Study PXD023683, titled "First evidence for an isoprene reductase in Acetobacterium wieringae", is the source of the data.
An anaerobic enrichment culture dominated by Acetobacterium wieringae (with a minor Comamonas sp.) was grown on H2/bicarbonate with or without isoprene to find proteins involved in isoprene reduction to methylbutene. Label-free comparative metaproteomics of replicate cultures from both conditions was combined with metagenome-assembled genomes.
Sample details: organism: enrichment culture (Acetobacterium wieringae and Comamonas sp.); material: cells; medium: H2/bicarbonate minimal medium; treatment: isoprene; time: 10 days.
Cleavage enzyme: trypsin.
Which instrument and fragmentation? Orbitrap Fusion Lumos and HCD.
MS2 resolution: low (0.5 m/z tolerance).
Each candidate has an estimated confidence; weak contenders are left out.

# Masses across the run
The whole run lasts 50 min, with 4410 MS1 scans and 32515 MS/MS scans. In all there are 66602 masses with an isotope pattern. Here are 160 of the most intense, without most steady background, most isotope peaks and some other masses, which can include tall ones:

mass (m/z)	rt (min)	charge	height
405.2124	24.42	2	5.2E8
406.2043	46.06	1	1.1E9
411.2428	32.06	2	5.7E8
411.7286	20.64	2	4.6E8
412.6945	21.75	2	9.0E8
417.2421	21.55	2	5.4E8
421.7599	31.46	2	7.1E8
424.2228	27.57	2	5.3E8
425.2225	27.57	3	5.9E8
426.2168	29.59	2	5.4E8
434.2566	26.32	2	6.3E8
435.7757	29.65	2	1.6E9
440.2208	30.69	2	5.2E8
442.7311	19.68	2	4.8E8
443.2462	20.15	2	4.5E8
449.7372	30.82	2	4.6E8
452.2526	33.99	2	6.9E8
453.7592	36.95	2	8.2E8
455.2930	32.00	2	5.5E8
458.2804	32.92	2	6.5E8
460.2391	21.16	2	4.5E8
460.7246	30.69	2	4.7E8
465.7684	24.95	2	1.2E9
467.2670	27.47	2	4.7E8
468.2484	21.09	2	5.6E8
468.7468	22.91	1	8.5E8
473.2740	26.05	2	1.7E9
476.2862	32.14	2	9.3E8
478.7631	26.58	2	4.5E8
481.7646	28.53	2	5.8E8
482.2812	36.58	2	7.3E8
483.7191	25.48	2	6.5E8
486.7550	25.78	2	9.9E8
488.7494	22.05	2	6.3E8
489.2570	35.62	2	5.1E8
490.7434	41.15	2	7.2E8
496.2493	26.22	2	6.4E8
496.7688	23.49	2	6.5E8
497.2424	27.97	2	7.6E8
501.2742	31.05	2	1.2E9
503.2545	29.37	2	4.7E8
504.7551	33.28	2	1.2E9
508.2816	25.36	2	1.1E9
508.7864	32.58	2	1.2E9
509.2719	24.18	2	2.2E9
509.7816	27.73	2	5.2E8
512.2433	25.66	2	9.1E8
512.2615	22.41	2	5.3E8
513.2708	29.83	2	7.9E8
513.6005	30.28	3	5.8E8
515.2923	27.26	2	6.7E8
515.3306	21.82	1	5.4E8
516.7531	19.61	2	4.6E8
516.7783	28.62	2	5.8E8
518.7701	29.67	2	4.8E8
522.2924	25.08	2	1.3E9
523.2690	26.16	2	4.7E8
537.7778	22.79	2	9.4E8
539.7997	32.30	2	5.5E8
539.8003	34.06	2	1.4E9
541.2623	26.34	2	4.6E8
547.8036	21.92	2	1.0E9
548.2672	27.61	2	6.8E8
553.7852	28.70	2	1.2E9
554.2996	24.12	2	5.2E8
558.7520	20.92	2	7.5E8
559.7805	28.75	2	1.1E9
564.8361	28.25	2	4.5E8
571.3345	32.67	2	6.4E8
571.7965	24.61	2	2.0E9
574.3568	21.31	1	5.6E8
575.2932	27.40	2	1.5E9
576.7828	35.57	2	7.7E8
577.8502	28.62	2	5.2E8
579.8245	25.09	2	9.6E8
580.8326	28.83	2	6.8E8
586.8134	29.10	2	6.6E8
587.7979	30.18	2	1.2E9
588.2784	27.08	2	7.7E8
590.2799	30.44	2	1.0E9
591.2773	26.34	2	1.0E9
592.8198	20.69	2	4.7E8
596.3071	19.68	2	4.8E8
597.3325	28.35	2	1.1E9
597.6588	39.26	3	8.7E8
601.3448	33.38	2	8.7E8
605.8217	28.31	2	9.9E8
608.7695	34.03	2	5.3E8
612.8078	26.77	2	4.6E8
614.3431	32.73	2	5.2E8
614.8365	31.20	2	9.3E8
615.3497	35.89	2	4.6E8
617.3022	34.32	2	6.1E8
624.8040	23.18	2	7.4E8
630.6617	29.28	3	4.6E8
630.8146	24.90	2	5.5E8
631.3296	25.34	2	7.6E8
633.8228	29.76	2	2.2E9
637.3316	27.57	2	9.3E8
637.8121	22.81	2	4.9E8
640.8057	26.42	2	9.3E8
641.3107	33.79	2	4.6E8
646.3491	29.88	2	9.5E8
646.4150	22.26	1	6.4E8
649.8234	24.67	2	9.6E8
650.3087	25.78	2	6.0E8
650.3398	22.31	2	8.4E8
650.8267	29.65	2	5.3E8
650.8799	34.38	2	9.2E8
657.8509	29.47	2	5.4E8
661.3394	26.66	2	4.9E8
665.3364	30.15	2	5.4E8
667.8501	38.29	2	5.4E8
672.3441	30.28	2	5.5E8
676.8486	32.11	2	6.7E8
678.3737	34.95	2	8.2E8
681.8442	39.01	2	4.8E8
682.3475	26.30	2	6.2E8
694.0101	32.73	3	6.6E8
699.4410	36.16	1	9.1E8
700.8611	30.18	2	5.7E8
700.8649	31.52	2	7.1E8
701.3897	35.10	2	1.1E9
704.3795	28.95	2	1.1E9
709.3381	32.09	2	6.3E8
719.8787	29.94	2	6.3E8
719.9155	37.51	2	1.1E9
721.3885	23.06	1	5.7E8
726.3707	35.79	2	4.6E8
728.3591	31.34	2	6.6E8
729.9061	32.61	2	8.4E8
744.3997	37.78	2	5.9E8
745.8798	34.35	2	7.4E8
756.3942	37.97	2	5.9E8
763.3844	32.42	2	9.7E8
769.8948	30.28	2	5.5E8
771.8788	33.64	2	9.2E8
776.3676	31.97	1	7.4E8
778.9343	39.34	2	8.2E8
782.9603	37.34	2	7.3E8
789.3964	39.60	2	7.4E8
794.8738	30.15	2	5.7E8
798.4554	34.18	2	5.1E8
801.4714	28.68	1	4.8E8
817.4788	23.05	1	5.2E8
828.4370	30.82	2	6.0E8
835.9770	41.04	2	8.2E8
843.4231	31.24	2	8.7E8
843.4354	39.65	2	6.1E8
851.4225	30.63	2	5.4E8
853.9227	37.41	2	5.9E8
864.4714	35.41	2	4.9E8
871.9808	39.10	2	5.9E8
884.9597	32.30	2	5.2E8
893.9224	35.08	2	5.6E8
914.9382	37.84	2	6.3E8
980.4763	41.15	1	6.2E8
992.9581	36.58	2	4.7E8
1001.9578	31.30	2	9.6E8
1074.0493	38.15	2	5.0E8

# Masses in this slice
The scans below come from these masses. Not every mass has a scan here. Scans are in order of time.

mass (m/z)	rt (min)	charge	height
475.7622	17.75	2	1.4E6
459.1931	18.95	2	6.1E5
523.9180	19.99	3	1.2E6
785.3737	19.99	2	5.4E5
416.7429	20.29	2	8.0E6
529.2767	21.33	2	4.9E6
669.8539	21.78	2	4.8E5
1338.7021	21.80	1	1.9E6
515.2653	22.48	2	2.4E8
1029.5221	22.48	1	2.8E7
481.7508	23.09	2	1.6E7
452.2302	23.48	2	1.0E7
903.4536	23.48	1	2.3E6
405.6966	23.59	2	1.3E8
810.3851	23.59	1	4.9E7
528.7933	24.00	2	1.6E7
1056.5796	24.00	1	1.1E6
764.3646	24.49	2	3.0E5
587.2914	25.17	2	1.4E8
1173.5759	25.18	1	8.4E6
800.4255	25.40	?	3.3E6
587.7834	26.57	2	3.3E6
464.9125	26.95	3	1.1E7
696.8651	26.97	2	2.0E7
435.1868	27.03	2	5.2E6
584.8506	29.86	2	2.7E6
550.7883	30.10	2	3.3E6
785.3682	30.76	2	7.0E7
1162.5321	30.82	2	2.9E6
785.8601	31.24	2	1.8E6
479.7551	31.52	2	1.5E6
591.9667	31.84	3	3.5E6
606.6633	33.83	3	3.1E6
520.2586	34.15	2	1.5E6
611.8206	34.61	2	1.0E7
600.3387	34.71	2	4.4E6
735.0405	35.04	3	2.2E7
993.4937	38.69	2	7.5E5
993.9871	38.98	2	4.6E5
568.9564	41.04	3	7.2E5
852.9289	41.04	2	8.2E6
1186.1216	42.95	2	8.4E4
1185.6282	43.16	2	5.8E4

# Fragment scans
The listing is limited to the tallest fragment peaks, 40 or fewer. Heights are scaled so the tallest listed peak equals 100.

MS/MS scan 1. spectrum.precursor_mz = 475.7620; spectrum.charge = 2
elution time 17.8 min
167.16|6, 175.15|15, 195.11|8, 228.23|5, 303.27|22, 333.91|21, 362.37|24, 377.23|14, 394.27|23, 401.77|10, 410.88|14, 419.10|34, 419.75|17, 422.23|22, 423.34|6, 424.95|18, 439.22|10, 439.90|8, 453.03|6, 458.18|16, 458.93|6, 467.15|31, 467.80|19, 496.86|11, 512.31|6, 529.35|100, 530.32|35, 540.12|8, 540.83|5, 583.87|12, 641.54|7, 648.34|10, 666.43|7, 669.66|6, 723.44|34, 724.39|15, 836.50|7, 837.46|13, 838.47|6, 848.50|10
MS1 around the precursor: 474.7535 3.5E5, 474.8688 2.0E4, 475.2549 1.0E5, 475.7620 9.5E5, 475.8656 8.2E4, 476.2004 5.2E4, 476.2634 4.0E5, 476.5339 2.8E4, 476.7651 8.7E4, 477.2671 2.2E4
Best hit: LNGHPEKR
Conf.: firm
Peaks accounted for: 529.35 = y4, 530.32 = y4+i, 419.10 = y7^2, 723.44 = y6, 467.15 = precursor-H2O^2, 362.37 = y6^2, 394.27 = a4, 303.27 = y2, 422.23 = b4, 333.91 = y5^2, 175.15 = y1, 724.39 = y6+i, 837.46 = y7, 648.34 = b6, 666.43 = y5, 512.31 = y4-NH3, 838.47 = y7+i, 423.34 = b4+i, 228.23 = b2

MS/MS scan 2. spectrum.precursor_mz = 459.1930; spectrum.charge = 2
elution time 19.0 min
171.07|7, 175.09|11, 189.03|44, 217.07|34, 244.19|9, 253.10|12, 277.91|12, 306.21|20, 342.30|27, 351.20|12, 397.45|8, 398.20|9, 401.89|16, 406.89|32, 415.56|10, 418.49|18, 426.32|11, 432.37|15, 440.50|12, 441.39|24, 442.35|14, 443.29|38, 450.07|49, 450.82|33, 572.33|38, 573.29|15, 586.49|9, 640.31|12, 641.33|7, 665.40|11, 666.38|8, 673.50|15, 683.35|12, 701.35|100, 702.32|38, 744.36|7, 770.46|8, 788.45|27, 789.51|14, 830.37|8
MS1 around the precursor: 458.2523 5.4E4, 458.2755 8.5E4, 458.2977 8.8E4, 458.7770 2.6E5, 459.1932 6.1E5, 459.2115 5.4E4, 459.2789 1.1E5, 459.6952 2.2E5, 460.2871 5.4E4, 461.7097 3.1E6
Best hit: SEEEHMR
Conf.: firm
Peaks accounted for: 701.35 = y5, 450.07 = precursor-H2O^2, 189.03 = a2, 572.33 = y4, 443.29 = y3, 702.32 = y5+i, 217.07 = b2, 306.21 = y2, 573.29 = y4+i, 351.20 = y5^2, 683.35 = y5-H2O, 426.32 = y3-NH3, 175.09 = y1, 830.37 = y6

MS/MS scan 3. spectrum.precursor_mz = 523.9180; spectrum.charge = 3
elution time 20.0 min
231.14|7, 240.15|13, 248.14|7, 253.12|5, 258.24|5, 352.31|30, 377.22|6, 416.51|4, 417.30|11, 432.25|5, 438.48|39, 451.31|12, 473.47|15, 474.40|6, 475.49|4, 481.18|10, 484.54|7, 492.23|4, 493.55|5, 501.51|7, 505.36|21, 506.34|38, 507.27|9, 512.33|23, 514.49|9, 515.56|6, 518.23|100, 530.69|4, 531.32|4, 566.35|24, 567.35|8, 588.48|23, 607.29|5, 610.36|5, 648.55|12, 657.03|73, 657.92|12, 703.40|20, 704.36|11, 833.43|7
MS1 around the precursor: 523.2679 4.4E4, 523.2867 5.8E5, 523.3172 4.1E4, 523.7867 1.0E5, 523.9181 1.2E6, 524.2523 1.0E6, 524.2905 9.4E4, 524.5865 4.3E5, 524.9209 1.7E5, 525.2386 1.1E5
Best hit: EKHDDNKHDLYR
Conf.: firm
Peaks accounted for: 518.23 = precursor-H2O^3, 657.03 = y10^2, 438.48 = y10^3, 352.31 = y5^2, 566.35 = y4, 588.48 = y9^2, 703.40 = y5, 473.47 = y7^2, 240.15 = b2-H2O, 451.31 = y3, 704.36 = y5+i, 481.18 = y11^3, 567.35 = y4+i, 377.22 = b3-H2O, 607.29 = b5-H2O, 258.24 = b2, 492.23 = b4-H2O, 416.51 = y6^2

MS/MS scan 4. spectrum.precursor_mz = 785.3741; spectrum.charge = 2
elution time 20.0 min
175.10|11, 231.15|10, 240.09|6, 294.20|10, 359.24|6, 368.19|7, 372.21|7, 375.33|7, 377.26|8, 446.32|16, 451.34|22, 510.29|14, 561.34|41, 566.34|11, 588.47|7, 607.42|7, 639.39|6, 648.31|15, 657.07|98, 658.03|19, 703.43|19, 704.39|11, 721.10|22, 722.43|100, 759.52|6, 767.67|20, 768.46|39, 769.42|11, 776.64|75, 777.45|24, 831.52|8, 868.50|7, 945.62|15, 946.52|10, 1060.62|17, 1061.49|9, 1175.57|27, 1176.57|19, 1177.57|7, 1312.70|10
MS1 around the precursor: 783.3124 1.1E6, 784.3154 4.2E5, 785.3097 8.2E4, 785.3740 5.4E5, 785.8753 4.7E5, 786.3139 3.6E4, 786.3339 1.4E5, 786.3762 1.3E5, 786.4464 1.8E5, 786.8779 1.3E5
The same neutral mass as scan 3, at another charge and at about the same time. Recurring here: that scan's y3, y4, y5, y9^2 and y10^2.
Best hit: EKHDDNKHDLYR
Conf.: firm
Peaks accounted for: 722.43 = b6-NH3, 657.07 = y10^2, 776.64 = precursor-H2O^2, 1175.57 = y9, 451.34 = y3, 721.10 = y11^2, 703.43 = y5, 1176.57 = y9+i, 1060.62 = y8, 945.62 = y7, 510.29 = b4, 175.10 = y1, 566.34 = y4, 704.39 = y5+i, 946.52 = y7+i, 1312.70 = y10, 1061.49 = y8+i, 831.52 = y6, 377.26 = b3-H2O, 607.42 = b5-H2O, 588.47 = y9^2, 240.09 = b2-H2O

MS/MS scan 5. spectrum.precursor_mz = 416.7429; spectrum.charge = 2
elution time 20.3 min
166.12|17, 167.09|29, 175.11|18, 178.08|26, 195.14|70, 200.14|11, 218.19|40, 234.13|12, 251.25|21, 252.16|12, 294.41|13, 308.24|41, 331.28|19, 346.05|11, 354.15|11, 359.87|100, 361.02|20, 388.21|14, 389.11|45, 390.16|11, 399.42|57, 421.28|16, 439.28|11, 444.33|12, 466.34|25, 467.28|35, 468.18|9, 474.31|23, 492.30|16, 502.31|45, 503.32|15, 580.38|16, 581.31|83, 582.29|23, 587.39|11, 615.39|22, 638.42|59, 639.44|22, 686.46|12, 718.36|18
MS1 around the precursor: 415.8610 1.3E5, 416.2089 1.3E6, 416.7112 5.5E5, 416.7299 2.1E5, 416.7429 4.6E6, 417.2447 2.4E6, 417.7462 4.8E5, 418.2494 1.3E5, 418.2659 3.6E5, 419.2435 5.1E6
Best hit: GHGHILAK
Conf.: fair
Competing matches: GHGHIIAK (speculative)
These differ only by I and L, which have the same mass.
Fragments explained for the leading candidate: 581.31 = y5, 195.14 = b2, 638.42 = y6, 502.31 = b5, 389.11 = b4, 308.24 = b6^2, 218.19 = y2, 167.09 = a2, 582.29 = y5+i, 474.31 = a5, 639.44 = y6+i, 615.39 = b6, 331.28 = y3, 503.32 = b5+i, 234.13 = b3-H2O, 686.46 = b7, 252.16 = b3, 444.33 = y4, 390.16 = b4+i, 587.39 = a6, 200.14 = y2-H2O

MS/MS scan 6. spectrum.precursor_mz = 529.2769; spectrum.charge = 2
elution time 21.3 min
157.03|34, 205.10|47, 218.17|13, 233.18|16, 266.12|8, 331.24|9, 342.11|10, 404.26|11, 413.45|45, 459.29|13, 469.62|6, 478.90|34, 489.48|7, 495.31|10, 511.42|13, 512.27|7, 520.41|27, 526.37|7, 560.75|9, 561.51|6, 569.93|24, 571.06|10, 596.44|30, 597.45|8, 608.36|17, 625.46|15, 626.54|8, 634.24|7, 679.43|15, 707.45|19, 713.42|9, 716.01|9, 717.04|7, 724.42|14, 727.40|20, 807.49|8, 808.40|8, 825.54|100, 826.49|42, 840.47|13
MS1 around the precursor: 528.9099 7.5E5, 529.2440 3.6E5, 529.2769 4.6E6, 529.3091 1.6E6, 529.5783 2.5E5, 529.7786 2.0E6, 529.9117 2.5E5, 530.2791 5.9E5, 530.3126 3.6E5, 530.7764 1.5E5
Best hit: TMTQHQLAK
Conf.: firm
Peaks accounted for: 825.54 = y7, 205.10 = a2, 413.45 = y7^2, 826.49 = y7+i, 478.90 = y8^2, 596.44 = y5, 520.41 = precursor-H2O^2, 727.40 = b6, 707.45 = y6-NH3, 233.18 = b2, 724.42 = y6, 218.17 = y2, 459.29 = y4, 840.47 = b7, 331.24 = y3, 807.49 = y7-H2O, 597.45 = y5+i

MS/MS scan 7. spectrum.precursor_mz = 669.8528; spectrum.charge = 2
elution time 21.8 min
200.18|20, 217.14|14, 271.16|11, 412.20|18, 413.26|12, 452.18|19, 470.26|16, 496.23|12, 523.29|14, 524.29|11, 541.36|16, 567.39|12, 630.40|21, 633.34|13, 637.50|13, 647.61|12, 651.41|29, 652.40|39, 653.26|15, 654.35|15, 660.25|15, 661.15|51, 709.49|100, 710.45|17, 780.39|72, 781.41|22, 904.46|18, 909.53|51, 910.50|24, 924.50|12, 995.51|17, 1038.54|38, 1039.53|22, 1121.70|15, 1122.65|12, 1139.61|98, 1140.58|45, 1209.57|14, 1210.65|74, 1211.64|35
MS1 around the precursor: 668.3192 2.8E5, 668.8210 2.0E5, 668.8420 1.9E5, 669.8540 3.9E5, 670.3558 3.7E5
Best hit: KATEEAPARPAPT
Conf.: firm
Peaks accounted for: 709.49 = y7, 1139.61 = y11, 1210.65 = y12, 780.39 = y8, 661.15 = precursor-H2O^2, 909.53 = y9, 1140.58 = y11+i, 1038.54 = y10, 1211.64 = y12+i, 910.50 = y9+i, 1039.53 = y10+i, 630.40 = b6, 200.18 = b2, 412.20 = b4-H2O, 710.45 = y7+i, 541.36 = y5, 523.29 = y5-H2O, 217.14 = y2, 271.16 = y3-NH3

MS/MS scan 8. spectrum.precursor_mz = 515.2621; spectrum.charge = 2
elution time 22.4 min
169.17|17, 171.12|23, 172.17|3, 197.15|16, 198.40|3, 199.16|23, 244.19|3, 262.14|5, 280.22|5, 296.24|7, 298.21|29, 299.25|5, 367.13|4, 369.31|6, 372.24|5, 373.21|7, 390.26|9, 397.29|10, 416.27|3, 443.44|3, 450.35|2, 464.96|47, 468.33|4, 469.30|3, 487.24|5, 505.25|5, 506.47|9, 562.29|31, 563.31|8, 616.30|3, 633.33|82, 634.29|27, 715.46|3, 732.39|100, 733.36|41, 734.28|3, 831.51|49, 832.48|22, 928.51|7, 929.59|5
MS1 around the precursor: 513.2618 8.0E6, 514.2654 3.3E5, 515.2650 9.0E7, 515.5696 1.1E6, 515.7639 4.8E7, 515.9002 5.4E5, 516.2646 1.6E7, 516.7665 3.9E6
Best hit: TPVVAGDQDK
Conf.: firm
Peaks accounted for: 732.39 = y7, 633.33 = y6, 831.51 = y8, 464.96 = y9^2, 733.36 = y7+i, 562.29 = y5, 298.21 = b3, 634.29 = y6+i, 199.16 = b2, 171.12 = a2, 832.48 = y8+i, 397.29 = b4, 390.26 = y3, 506.47 = precursor-H2O^2, 563.31 = y5+i, 373.21 = y3-NH3, 928.51 = y9, 369.31 = a4, 262.14 = y2, 280.22 = b3-H2O, 505.25 = y4, 487.24 = y4-H2O, 372.24 = y3-H2O, 929.59 = y9+i, 468.33 = b5, 416.27 = y8^2, 616.30 = y6-NH3, 244.19 = y2-H2O, 715.46 = y7-NH3, 450.35 = b5-H2O

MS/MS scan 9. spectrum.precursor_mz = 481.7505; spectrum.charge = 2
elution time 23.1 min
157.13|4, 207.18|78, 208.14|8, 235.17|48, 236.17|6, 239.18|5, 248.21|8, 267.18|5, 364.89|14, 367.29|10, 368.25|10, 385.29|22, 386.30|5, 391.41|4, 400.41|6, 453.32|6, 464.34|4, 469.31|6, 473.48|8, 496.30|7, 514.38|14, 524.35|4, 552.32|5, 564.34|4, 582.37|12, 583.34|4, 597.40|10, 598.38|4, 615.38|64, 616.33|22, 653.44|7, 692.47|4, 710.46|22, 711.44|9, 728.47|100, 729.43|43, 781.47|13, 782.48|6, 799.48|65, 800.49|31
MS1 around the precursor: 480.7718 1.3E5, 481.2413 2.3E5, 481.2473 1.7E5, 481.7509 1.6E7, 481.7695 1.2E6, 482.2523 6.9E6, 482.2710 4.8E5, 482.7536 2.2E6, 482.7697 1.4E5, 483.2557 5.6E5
Best hit: YALTEHTK
Conf.: firm
Peaks accounted for: 728.47 = y6, 207.18 = a2, 799.48 = y7, 615.38 = y5, 235.17 = b2, 729.43 = y6+i, 800.49 = y7+i, 616.33 = y5+i, 385.29 = y3, 710.46 = y6-H2O, 364.89 = y6^2, 514.38 = y4, 781.47 = y7-H2O, 597.40 = y5-H2O, 368.25 = y3-NH3, 367.29 = y3-H2O, 248.21 = y2, 496.30 = y4-H2O, 400.41 = y7^2, 386.30 = y3+i

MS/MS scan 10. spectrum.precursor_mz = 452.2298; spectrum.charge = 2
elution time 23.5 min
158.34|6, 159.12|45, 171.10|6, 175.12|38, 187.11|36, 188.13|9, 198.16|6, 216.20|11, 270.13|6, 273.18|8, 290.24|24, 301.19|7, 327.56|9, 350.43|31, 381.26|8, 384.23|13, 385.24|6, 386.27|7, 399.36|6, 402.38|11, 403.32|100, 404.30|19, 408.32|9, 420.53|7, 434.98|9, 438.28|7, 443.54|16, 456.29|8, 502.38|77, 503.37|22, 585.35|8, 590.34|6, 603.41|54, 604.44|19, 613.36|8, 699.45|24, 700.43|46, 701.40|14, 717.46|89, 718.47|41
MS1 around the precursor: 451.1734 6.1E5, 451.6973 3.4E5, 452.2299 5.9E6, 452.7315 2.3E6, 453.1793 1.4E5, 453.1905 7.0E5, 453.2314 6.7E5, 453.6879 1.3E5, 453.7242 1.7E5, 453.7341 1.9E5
Best hit: GENTVIDR
Conf.: firm
Peaks accounted for: 403.32 = y3, 717.46 = y6, 502.38 = y4, 603.41 = y5, 159.12 = a2, 718.47 = y6+i, 175.12 = y1, 187.11 = b2, 290.24 = y2, 699.45 = y6-H2O, 503.37 = y4+i, 604.44 = y5+i, 404.30 = y3+i, 443.54 = precursor-H2O^2, 384.23 = b4-H2O, 585.35 = y5-H2O, 386.27 = y3-NH3, 301.19 = b3

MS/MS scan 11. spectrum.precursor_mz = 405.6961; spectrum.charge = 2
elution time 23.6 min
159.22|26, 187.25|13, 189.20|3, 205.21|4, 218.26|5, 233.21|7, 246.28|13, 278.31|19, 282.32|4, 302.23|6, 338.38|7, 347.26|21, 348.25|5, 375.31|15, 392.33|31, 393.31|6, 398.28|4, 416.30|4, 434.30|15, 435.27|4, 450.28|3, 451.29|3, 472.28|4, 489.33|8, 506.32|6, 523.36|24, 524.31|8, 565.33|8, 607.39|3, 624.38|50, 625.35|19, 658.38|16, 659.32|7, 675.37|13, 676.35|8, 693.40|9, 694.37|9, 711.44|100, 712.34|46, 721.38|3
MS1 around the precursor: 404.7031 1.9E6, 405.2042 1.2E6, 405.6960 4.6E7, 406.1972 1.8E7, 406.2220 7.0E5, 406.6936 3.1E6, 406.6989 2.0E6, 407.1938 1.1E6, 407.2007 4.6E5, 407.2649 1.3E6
Best hit: VSTMNMK
Conf.: firm
Peaks accounted for: 711.44 = y6, 624.38 = y5, 712.34 = y6+i, 392.33 = y3, 159.22 = a2, 523.36 = y4, 347.26 = y6-H2O^2, 278.31 = y2, 625.35 = y5+i, 375.31 = y3-NH3, 187.25 = b2, 693.40 = y6-H2O, 524.31 = y4+i, 393.31 = y3+i, 506.32 = y4-NH3, 607.39 = y5-NH3

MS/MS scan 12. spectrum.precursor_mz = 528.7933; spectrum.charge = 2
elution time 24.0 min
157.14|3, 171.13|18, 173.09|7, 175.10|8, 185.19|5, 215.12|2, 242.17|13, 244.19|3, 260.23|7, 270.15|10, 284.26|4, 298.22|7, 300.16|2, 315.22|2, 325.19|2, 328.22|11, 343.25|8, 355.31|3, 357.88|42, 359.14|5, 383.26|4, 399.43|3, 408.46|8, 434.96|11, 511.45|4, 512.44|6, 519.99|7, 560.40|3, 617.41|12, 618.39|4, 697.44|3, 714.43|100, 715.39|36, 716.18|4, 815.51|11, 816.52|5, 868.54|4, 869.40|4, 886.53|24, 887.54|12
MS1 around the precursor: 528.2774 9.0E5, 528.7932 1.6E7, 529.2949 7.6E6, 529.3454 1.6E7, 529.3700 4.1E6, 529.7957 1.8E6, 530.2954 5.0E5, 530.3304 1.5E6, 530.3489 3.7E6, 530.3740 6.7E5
Best hit: AVATPGGTGAVR
Conf.: firm
Peaks accounted for: 714.43 = y8, 357.88 = y8^2, 715.39 = y8+i, 886.53 = y10, 171.13 = b2, 242.17 = b3, 887.54 = y10+i, 617.41 = y7, 328.22 = y3-NH3, 815.51 = y9, 434.96 = y10-H2O^2, 343.25 = b4, 408.46 = y9^2, 175.10 = y1, 519.99 = precursor-H2O^2, 816.52 = y9+i, 868.54 = y10-H2O, 618.39 = y7+i, 560.40 = y6, 697.44 = y8-NH3, 157.14 = y1-H2O, 325.19 = b4-H2O, 315.22 = a4

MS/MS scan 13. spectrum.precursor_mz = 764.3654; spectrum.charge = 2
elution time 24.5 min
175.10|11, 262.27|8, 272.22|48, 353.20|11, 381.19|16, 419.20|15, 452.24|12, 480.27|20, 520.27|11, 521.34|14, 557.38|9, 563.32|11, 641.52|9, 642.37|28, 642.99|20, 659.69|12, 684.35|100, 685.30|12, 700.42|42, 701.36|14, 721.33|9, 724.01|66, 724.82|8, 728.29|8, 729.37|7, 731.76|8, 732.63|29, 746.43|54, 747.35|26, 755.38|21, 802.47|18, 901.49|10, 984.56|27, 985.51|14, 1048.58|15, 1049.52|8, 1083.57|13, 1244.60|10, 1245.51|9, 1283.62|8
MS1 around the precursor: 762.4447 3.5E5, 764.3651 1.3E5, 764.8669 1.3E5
Best hit: AGDHVM[+15.9949]VTGSPGEVR
Conf.: firm
Peaks accounted for: 684.35 = y7-NH3, 700.42 = y13^2, 755.38 = precursor-H2O^2, 480.27 = b5, 642.99 = y12^2, 802.47 = y8, 381.19 = b4, 1048.58 = y10, 701.36 = y7, 685.30 = y7-NH3+i, 452.24 = a5, 353.20 = a4, 563.32 = b12^2, 175.10 = y1, 901.49 = y9, 557.38 = y5, 1049.52 = y10+i

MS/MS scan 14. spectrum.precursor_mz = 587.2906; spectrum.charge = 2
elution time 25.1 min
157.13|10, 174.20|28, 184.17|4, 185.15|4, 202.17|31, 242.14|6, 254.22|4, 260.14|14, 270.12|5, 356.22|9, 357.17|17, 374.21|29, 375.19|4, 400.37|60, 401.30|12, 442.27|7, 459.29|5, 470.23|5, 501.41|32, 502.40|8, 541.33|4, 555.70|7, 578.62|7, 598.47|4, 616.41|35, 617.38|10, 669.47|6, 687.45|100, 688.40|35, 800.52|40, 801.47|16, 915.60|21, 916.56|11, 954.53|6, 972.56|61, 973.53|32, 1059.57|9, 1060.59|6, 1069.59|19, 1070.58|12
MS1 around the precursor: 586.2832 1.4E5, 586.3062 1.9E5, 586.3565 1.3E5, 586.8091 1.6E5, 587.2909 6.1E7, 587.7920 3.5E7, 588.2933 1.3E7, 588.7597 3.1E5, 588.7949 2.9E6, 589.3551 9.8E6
Best hit: NSGDIADTPGVK
Conf.: firm
Peaks accounted for: 687.45 = y7, 972.56 = y10, 400.37 = y4, 800.52 = y8, 688.40 = y7+i, 616.41 = y6, 501.41 = y5, 973.53 = y10+i, 202.17 = b2, 374.21 = b4, 174.20 = a2, 915.60 = y9, 357.17 = b4-NH3, 801.47 = y8+i, 401.30 = y4+i, 916.56 = y9+i, 617.38 = y6+i, 1059.57 = y11, 356.22 = b4-H2O, 502.40 = y5+i, 669.47 = y7-H2O, 242.14 = b3-NH3, 1060.59 = y11+i, 954.53 = y10-H2O, 459.29 = a5, 470.23 = b5-NH3, 184.17 = b2-H2O, 598.47 = y6-H2O, 541.33 = b6-NH3, 375.19 = b4+i

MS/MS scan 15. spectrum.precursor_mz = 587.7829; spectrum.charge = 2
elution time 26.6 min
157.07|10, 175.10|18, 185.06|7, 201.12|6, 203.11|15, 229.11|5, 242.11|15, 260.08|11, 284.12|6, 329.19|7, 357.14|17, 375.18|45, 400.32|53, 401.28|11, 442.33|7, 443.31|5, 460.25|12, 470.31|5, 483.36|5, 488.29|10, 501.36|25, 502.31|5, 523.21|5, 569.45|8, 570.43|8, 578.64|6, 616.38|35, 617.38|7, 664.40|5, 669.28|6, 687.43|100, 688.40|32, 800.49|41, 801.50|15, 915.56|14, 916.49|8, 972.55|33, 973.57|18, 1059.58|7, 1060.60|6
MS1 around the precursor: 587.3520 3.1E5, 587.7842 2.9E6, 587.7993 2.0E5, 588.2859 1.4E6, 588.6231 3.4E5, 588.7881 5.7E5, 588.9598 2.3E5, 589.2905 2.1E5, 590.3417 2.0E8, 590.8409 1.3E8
Compared with scan 14, this peptide measures about 0.98 Da heavier. The peaks in common include scan 14's y4, y5, y6, y7, y8, y9, y10 and y11.
Best hit: N[+0.9840]SGDIADTPGVK
Conf.: firm
Peaks accounted for: 687.43 = y7, 400.32 = y4, 375.18 = b4, 800.49 = y8, 616.38 = y6, 972.55 = y10, 688.40 = y7+i, 501.36 = y5, 973.57 = y10+i, 175.10 = a2, 357.14 = b4-H2O, 801.50 = y8+i, 242.11 = b3-H2O, 203.11 = b2, 915.56 = y9, 460.25 = a5, 401.28 = y4+i, 260.08 = b3, 488.29 = b5, 916.49 = y9+i, 185.06 = b2-H2O, 617.38 = y6+i, 1059.58 = y11, 502.31 = y5+i, 470.31 = b5-H2O, 229.11 = y2-NH3, 483.36 = y5-H2O

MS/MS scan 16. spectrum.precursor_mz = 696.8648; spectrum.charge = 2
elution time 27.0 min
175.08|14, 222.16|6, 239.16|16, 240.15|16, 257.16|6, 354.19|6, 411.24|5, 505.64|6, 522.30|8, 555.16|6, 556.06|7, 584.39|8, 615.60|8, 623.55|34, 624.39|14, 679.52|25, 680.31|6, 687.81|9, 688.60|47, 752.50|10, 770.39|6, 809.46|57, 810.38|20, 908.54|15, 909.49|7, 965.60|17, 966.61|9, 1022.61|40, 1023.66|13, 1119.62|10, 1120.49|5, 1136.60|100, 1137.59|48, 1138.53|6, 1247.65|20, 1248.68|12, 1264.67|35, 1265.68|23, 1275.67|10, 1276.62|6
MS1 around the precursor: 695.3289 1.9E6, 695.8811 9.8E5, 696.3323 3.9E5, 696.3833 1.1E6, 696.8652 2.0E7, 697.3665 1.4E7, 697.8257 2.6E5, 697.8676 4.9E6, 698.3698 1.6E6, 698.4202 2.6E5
Best hit: KQNGGVGETFTVR
Conf.: firm
Peaks accounted for: 1136.60 = y11, 809.46 = y7, 1137.59 = y11+i, 1022.61 = y10, 1264.67 = y12, 623.55 = y5, 1265.68 = y12+i, 1247.65 = y12-NH3, 810.38 = y7+i, 965.60 = y9, 239.16 = b2-H2O, 908.54 = y8, 175.08 = y1, 1023.66 = y10+i, 1248.68 = y12-NH3+i, 1119.62 = b11, 752.50 = y6, 687.81 = precursor-H2O^2, 966.61 = y9+i, 584.39 = b6, 522.30 = y4, 909.49 = y8+i, 770.39 = b8, 354.19 = b3-NH3, 411.24 = b4-NH3, 1120.49 = b11+i

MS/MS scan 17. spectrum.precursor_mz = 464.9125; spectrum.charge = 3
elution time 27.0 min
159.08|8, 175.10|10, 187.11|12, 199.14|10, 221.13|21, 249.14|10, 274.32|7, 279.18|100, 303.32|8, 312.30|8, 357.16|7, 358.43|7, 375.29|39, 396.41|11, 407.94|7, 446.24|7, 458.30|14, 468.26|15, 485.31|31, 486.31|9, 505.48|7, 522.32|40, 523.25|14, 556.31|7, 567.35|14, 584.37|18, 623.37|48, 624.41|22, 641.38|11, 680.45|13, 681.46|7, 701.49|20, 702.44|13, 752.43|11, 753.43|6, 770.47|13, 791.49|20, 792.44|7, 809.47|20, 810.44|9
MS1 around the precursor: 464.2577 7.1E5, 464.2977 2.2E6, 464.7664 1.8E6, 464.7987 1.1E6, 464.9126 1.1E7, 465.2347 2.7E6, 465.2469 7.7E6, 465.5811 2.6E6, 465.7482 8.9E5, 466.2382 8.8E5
Same neutral mass as scan 16, in a different charge state and at about the same time. Recurring here: scan 16's b6, b8, y1, y4, y5, y6 and y7.
Best hit: KQNGGVGETFTVR
Conf.: firm
Peaks accounted for: 623.37 = y5, 522.32 = y4, 375.29 = y3, 485.31 = b5, 624.41 = y5+i, 809.47 = y7, 791.49 = y7-H2O, 584.37 = b6, 468.26 = b5-NH3, 523.25 = y4+i, 567.35 = b6-NH3, 770.47 = b8, 641.38 = b7, 396.41 = y7-H2O^2, 752.43 = y6, 175.10 = y1, 810.44 = y7+i, 486.31 = b5+i, 274.32 = y2

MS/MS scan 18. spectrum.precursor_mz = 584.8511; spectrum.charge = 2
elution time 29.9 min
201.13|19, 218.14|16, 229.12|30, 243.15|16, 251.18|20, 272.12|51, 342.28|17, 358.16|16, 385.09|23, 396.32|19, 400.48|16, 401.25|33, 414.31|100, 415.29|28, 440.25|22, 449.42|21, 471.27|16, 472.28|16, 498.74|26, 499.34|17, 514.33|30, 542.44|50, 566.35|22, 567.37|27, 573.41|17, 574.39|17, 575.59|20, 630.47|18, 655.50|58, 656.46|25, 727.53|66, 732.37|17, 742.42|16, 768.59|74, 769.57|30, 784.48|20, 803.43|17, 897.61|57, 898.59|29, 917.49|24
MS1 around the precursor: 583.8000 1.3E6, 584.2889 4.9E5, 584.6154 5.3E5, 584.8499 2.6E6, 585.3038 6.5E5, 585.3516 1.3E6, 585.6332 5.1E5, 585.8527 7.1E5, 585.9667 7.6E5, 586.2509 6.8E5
Best hit: GDVELLKPGIK
Conf.: firm
Peaks accounted for: 414.31 = y4, 768.59 = y7, 655.50 = y6, 897.61 = y8, 272.12 = b3, 542.44 = y5, 401.25 = b4, 514.33 = b5, 769.57 = y7+i, 898.59 = y8+i, 415.29 = y4+i, 656.46 = y6+i, 385.09 = y7^2, 449.42 = y8^2, 396.32 = y4-H2O, 243.15 = y2-NH3

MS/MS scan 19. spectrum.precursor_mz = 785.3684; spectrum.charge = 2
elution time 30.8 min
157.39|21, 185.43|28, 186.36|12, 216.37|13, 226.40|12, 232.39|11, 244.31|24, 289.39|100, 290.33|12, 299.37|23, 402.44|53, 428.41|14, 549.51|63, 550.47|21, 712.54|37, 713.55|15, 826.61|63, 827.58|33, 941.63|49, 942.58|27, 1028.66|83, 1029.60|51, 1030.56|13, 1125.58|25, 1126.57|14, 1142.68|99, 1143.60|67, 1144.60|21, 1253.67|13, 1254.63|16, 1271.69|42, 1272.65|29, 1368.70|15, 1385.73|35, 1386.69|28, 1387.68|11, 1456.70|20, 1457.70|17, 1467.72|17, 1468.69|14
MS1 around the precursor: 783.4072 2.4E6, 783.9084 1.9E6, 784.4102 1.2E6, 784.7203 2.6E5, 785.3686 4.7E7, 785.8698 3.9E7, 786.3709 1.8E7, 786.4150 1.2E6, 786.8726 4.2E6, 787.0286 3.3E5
Best hit: IANENSDNYFIGGR
Conf.: firm
Peaks accounted for: 289.39 = y3, 1142.68 = y10, 1028.66 = y9, 1143.60 = y10+i, 826.61 = y7, 549.51 = y5, 402.44 = y4, 1029.60 = y9+i, 941.63 = y8, 1271.69 = y11, 712.54 = y6, 1385.73 = y12, 827.58 = y7+i, 1272.65 = y11+i, 1386.69 = y12+i, 185.43 = b2, 942.58 = y8+i, 1125.58 = y10-NH3, 299.37 = b3, 550.47 = y5+i, 157.39 = a2, 1456.70 = y13, 1457.70 = y13+i, 1254.63 = y11-NH3, 713.55 = y6+i, 1368.70 = y12-NH3, 1126.57 = y10-NH3+i, 428.41 = b4, 1253.67 = y11-H2O or a11, 232.39 = y2

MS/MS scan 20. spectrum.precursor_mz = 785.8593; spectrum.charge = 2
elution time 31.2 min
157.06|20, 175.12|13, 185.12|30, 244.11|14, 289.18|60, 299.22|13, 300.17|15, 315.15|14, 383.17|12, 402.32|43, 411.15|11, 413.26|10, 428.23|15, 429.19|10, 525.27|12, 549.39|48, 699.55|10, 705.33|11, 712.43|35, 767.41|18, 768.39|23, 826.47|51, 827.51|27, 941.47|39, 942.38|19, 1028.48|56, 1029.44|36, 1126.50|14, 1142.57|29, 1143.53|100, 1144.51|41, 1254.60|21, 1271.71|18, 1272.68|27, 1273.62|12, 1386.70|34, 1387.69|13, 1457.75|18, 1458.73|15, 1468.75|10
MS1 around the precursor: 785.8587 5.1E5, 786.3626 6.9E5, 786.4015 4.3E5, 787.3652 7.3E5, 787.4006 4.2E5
Compared with scan 19, this peptide measures about 0.98 Da heavier. Shared peaks include scan 19's b4, y3, y4, y5, y6, y7, y8 and y9.
Best hit: IANEN[+0.9840]SDNYFIGGR
Conf.: tentative
Competing matches: IANENSDN[+0.9840]YFIGGR (speculative)
The site of the modification is ambiguous.
Fragments explained for the leading candidate: 1143.53 = y10, 289.18 = y3, 1028.48 = y9, 826.47 = y7, 549.39 = y5, 402.32 = y4, 1144.51 = y10+i, 941.47 = y8, 1029.44 = y9+i, 712.43 = y6, 1386.70 = y12, 185.12 = b2, 827.51 = y7+i, 1272.68 = y11, 1254.60 = y11-H2O or a11, 157.06 = y1-H2O or a2, 942.38 = y8+i, 1457.75 = y13, 1458.73 = y13+i, 428.23 = b4, 1126.50 = y10-NH3, 299.22 = b3, 1387.69 = y12+i, 175.12 = y1, 1273.62 = y11+i, 525.27 = b5-H2O, 411.15 = b4-NH3

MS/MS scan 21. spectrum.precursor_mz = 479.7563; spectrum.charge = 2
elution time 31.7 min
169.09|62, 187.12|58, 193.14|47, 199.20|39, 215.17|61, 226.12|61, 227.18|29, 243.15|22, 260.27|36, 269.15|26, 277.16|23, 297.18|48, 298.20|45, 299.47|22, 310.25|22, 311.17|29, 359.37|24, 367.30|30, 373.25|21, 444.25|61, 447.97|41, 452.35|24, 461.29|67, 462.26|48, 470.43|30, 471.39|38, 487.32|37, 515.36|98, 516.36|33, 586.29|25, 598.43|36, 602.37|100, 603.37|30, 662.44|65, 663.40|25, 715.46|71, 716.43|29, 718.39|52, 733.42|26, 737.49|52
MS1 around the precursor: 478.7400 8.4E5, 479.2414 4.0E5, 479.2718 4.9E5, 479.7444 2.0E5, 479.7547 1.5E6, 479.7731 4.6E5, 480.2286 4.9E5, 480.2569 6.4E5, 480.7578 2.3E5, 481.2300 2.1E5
Best hit: DQLAERAR
Conf.: speculative
Competing matches: EDQAAIRR (speculative)
More than one sequence is compatible with the scan.
Fragments explained for the leading candidate: 602.37 = y5, 715.46 = y6, 226.12 = b2-H2O, 603.37 = y5+i, 716.43 = y6+i

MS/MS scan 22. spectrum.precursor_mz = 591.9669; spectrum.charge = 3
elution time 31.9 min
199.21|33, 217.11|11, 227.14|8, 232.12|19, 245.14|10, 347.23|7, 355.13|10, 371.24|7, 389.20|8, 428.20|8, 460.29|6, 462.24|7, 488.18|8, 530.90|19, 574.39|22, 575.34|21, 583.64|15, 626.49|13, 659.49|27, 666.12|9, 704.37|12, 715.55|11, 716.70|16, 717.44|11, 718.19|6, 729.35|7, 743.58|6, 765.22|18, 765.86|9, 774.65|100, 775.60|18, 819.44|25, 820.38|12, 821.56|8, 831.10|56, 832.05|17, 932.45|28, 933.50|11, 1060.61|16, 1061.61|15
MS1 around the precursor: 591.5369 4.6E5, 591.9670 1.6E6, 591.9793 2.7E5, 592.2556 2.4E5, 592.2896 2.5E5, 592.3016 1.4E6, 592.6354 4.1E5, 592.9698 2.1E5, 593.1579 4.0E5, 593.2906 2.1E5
Best hit: IIDDTGVKIDIEDDGR
Conf.: firm
Peaks accounted for: 774.65 = y14^2, 831.10 = y15^2, 199.21 = a2, 932.45 = y8, 659.49 = y12^2, 819.44 = y7, 232.12 = y2, 530.90 = y9^2, 1060.61 = y9, 716.70 = y13^2, 820.38 = y7+i, 704.37 = y6, 933.50 = y8+i, 227.14 = b2, 462.24 = y4, 347.23 = y3

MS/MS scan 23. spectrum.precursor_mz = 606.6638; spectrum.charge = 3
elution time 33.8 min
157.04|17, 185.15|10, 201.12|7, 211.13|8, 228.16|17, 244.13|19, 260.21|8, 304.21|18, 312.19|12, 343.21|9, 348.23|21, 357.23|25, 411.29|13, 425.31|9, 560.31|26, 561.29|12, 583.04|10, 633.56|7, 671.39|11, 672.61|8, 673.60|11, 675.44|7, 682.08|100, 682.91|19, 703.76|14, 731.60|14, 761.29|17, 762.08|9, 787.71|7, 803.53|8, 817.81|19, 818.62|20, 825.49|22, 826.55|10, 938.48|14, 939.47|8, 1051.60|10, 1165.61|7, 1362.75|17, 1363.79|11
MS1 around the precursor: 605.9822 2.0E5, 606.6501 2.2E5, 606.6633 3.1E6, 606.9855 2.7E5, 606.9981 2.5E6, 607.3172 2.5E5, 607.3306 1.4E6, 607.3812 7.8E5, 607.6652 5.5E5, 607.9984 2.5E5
Best hit: INEVPTLLLHQPDNSK
Conf.: firm
Peaks accounted for: 682.08 = y12^2, 560.31 = y5, 357.23 = b3, 825.49 = y7, 348.23 = y3, 1362.75 = y12, 228.16 = b2, 938.48 = y8, 731.60 = y13^2, 561.29 = y5+i, 1363.79 = y12+i, 671.39 = y6-NH3, 1051.60 = y9, 583.04 = y10^2, 826.55 = y7+i, 939.47 = y8+i, 211.13 = b2-NH3, 633.56 = y11^2

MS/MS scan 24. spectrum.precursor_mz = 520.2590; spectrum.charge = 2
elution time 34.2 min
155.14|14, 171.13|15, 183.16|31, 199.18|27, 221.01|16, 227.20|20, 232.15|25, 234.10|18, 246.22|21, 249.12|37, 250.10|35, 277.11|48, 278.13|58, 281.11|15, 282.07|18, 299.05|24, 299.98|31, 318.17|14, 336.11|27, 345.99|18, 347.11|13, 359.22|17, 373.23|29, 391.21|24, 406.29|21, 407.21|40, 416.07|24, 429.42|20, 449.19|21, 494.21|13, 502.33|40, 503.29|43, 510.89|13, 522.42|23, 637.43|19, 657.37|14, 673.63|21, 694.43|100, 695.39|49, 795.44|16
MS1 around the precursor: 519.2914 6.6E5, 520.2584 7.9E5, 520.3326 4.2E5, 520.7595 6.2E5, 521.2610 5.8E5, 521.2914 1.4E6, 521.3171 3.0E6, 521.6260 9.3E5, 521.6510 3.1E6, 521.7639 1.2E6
Best hit: [-17.0265]-QAYGDYLVK
Conf.: firm
Peaks accounted for: 694.43 = y6, 695.39 = y6+i, 183.16 = b2, 522.42 = y4, 246.22 = y2, 429.42 = y7^2, 637.43 = y5, 345.99 = b3, 359.22 = y3, 155.14 = a2, 318.17 = a3

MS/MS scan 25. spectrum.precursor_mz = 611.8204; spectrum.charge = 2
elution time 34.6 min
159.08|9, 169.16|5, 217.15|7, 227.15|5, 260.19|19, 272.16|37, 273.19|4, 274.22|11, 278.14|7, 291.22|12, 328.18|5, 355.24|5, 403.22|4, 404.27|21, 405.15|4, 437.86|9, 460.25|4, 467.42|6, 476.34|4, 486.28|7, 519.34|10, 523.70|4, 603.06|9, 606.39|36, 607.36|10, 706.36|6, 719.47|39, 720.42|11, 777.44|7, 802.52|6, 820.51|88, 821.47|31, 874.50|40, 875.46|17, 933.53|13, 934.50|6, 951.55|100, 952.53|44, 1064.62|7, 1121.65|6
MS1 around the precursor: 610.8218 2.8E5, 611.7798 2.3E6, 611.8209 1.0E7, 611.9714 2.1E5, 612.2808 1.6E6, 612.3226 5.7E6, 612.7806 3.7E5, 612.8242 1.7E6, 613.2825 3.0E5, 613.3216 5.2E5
Best hit: TGIMTLSDLGSK
Conf.: firm
Peaks accounted for: 951.55 = y9, 820.51 = y8, 952.53 = y9+i, 719.47 = y7, 272.16 = b3, 606.39 = y6, 821.47 = y8+i, 404.27 = y4, 933.53 = y9-H2O, 291.22 = y3, 720.42 = y7+i, 274.22 = y3-NH3, 519.34 = y5, 607.36 = y6+i, 159.08 = b2, 603.06 = precursor-H2O^2, 217.15 = y2-NH3, 486.28 = b5-H2O, 1064.62 = y10, 467.42 = y9-H2O^2, 802.52 = y8-H2O, 1121.65 = y11, 403.22 = b4, 405.15 = y4+i

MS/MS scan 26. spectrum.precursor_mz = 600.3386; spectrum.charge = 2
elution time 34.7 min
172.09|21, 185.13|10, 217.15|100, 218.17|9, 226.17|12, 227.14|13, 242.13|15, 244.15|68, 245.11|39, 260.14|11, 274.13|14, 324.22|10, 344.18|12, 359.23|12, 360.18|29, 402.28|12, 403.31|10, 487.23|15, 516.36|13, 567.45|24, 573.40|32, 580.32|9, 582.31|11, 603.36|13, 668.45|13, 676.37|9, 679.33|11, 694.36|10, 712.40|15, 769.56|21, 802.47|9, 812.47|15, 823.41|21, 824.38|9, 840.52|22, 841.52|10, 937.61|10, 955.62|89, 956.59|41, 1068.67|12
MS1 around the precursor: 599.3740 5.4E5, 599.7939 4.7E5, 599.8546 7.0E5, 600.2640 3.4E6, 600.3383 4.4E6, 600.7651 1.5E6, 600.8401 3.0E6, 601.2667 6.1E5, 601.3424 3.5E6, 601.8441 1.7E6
Best hit: MLDATTPLLPK
Conf.: firm
Peaks accounted for: 217.15 = a2, 955.62 = y9, 244.15 = y2, 360.18 = b3, 567.45 = y5, 840.52 = y8, 769.56 = y7, 712.40 = b7-H2O, 227.14 = b2-H2O or y2-NH3, 668.45 = y6, 1068.67 = y10, 226.17 = y2-H2O, 937.61 = y9-H2O, 841.52 = y8+i

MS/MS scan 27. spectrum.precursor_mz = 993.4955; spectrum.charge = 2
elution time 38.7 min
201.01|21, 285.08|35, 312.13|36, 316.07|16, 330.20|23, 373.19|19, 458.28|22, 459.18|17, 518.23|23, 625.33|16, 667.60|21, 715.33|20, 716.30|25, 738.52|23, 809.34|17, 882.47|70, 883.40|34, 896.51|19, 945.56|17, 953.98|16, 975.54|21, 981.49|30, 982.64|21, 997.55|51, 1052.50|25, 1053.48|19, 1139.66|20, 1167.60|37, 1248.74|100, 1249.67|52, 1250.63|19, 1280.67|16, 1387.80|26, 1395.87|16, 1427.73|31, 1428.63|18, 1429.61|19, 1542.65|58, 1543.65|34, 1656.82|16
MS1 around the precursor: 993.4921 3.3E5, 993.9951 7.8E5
Best hit: GGISLYDLGITSAGYAENGK
Conf.: good
Peaks accounted for: 1248.74 = b13, 1249.67 = b13+i, 997.55 = y10, 1167.60 = y12, 738.52 = y7, 518.23 = y5, 896.51 = y9, 809.34 = y8, 1280.67 = y13, 1395.87 = y14

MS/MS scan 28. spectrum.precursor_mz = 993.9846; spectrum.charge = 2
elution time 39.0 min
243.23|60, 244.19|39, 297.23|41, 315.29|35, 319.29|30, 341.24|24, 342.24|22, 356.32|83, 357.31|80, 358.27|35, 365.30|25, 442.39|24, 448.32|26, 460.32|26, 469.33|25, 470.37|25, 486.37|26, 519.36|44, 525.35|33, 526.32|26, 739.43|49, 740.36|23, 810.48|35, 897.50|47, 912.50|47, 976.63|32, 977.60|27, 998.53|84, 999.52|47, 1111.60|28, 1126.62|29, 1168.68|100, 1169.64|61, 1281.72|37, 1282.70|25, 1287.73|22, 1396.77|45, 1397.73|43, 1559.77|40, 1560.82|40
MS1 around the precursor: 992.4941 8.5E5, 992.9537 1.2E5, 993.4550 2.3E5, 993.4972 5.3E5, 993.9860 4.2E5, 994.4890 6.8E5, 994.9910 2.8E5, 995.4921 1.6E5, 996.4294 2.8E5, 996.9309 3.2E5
Best hit: GGISLYDLGITSAGYAEN[+0.9840]GK
Conf.: good
Peaks accounted for: 1168.68 = y12, 998.53 = y10, 1169.64 = y12+i, 739.43 = y7, 999.52 = y10+i, 897.50 = y9, 1396.77 = y14, 519.36 = y5, 1397.73 = y14+i, 297.23 = b4-H2O, 1560.82 = y15+i, 1559.77 = y15, 1281.72 = y13, 315.29 = b4, 810.48 = y8, 319.29 = y3, 1111.60 = y11, 448.32 = y4, 1282.70 = y13+i, 740.36 = y7+i, 1287.73 = b14-H2O

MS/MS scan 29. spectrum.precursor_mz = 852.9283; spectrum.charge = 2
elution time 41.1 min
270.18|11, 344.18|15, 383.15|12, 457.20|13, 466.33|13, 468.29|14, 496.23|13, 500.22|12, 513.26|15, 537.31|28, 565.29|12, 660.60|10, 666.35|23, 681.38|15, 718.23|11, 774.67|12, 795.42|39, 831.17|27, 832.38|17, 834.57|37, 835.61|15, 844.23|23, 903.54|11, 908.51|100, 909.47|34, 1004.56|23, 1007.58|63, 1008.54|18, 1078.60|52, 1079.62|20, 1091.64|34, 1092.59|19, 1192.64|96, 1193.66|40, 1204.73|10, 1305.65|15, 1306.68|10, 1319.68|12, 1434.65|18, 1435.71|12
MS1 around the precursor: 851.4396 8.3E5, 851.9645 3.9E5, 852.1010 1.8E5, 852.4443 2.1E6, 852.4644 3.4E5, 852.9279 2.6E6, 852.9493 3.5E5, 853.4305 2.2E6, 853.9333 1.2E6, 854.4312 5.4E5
Best hit: GLDNLNAVLEEAGFSR
Conf.: firm
Peaks accounted for: 908.51 = y8, 1192.64 = y11, 1007.58 = y9, 1078.60 = y10, 1193.66 = y11+i, 795.42 = y7, 909.47 = y8+i, 537.31 = y5, 666.35 = y6, 844.23 = precursor-H2O^2, 1079.62 = y10+i, 1008.54 = y9+i, 681.38 = b7-NH3, 1305.65 = y12, 513.26 = b5, 496.23 = b5-NH3, 466.33 = y4, 383.15 = b4-NH3, 1306.68 = y12+i

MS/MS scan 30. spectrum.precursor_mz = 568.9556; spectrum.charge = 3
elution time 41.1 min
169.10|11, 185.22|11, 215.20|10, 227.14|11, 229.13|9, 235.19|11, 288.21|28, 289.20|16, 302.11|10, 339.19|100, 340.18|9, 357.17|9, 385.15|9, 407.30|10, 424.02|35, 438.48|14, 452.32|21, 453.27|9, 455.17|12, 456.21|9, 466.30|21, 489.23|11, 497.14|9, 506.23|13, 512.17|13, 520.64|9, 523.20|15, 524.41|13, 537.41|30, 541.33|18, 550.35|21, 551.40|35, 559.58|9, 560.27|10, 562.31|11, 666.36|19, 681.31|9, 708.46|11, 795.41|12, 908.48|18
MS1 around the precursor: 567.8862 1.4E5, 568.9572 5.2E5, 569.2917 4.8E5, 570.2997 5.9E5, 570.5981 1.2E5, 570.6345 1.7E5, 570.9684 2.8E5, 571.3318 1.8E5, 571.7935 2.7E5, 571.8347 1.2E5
The same neutral mass as scan 29, at another charge and at about the same time. Shared peaks include scan 29's y4, y5, y6, y7 and y8.
Best hit: GLDNLNAVLEEAGFSR
Conf.: good
Peaks accounted for: 537.41 = y5, 466.30 = y4, 666.36 = y6, 908.48 = y8, 795.41 = y7, 520.64 = b10^2

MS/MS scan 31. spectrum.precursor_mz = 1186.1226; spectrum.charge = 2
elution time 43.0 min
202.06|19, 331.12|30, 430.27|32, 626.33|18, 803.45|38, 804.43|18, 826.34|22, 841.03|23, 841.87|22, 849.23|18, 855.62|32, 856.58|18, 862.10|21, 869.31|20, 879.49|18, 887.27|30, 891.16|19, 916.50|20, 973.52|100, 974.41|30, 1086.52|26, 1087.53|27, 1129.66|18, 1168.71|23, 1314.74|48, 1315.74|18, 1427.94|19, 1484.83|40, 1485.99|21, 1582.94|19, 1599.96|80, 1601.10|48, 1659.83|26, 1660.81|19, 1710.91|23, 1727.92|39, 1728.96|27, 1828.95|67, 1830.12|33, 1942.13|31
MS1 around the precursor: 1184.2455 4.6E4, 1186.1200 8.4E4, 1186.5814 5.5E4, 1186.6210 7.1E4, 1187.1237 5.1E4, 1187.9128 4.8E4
Best hit: SNEVLTQN[+0.9840]GIEVIGIEASELVR
Conf.: firm
Peaks accounted for: 973.52 = y9, 1599.96 = y15, 1828.95 = y17, 1314.74 = y12, 1601.10 = y15+i, 1484.83 = y14, 1727.92 = y16, 803.45 = y7, 1830.12 = y17+i, 430.27 = b4, 855.62 = y16-H2O^2, 1942.13 = y18, 331.12 = b3, 887.27 = b8, 974.41 = y9+i, 1728.96 = y16+i, 1086.52 = y10, 1168.71 = y11-NH3, 1710.91 = y16-NH3, 1485.99 = y14+i, 869.31 = b8-H2O, 916.50 = y8, 202.06 = b2, 1427.94 = y13, 1315.74 = y12+i, 626.33 = b6-H2O, 804.43 = y7+i

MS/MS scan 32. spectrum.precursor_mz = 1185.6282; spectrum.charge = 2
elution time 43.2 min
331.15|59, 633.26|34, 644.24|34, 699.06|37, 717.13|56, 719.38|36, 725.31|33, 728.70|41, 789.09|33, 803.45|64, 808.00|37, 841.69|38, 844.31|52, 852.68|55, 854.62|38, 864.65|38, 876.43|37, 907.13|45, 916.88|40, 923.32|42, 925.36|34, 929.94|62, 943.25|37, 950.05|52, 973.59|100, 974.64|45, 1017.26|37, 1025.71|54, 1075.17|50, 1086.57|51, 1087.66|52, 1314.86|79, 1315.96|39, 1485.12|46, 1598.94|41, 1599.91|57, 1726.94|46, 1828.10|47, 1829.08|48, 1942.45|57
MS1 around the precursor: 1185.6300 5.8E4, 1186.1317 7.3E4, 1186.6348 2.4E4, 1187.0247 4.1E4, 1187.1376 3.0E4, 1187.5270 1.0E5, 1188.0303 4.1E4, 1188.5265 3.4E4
Against scan 31, the neutral mass is about 0.99 Da lighter. The peaks in common include scan 31's b3, y7, y9, y10, y12 and y14.
Best hit: SNEVLTQNGIEVIGIEASELVR
Conf.: firm
Peaks accounted for: 973.59 = y9, 1314.86 = y12, 803.45 = y7, 331.15 = b3, 1086.57 = y10, 1829.08 = y17+i, 1828.10 = y17, 1726.94 = y16, 1485.12 = y14, 974.64 = y9+i, 1598.94 = y15, 1315.96 = y12+i, 644.24 = b6, 925.36 = b9-H2O

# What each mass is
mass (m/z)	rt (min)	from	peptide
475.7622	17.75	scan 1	LNGHPEKR
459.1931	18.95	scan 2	SEEEHMR
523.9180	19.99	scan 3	EKHDDNKHDLYR
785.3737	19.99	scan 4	EKHDDNKHDLYR
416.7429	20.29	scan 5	GHGHILAK (I or L uncertain)
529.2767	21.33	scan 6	TMTQHQLAK
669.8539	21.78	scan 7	KATEEAPARPAPT
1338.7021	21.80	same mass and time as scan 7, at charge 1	KATEEAPARPAPT
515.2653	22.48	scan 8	TPVVAGDQDK
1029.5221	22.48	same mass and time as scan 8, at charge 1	TPVVAGDQDK
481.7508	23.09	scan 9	YALTEHTK
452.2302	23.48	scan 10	GENTVIDR
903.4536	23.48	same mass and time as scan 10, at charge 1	GENTVIDR
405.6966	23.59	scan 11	VSTMNMK
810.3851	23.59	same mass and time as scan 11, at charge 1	VSTMNMK
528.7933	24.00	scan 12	AVATPGGTGAVR
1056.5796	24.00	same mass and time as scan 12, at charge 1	AVATPGGTGAVR
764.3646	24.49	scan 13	AGDHVM[+15.9949]VTGSPGEVR
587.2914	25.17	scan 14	NSGDIADTPGVK
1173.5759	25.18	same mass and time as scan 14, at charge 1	NSGDIADTPGVK
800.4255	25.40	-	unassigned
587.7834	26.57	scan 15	N[+0.9840]SGDIADTPGVK
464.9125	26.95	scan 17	KQNGGVGETFTVR
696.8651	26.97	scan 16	KQNGGVGETFTVR
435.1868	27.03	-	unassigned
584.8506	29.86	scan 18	GDVELLKPGIK
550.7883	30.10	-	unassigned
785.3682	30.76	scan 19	IANENSDNYFIGGR
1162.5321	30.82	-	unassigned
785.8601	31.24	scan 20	IANEN[+0.9840]SDNYFIGGR (site uncertain)
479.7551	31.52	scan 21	DQLAERAR (only a guess)
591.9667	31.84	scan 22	IIDDTGVKIDIEDDGR
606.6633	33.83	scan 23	INEVPTLLLHQPDNSK
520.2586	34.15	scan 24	[-17.0265]-QAYGDYLVK
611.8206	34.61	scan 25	TGIMTLSDLGSK
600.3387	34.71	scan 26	MLDATTPLLPK
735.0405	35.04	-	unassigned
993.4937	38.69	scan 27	GGISLYDLGITSAGYAENGK
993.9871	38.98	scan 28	GGISLYDLGITSAGYAEN[+0.9840]GK
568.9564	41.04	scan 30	GLDNLNAVLEEAGFSR
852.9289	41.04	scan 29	GLDNLNAVLEEAGFSR
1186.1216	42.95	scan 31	SNEVLTQN[+0.9840]GIEVIGIEASELVR
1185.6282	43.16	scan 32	SNEVLTQNGIEVIGIEASELVR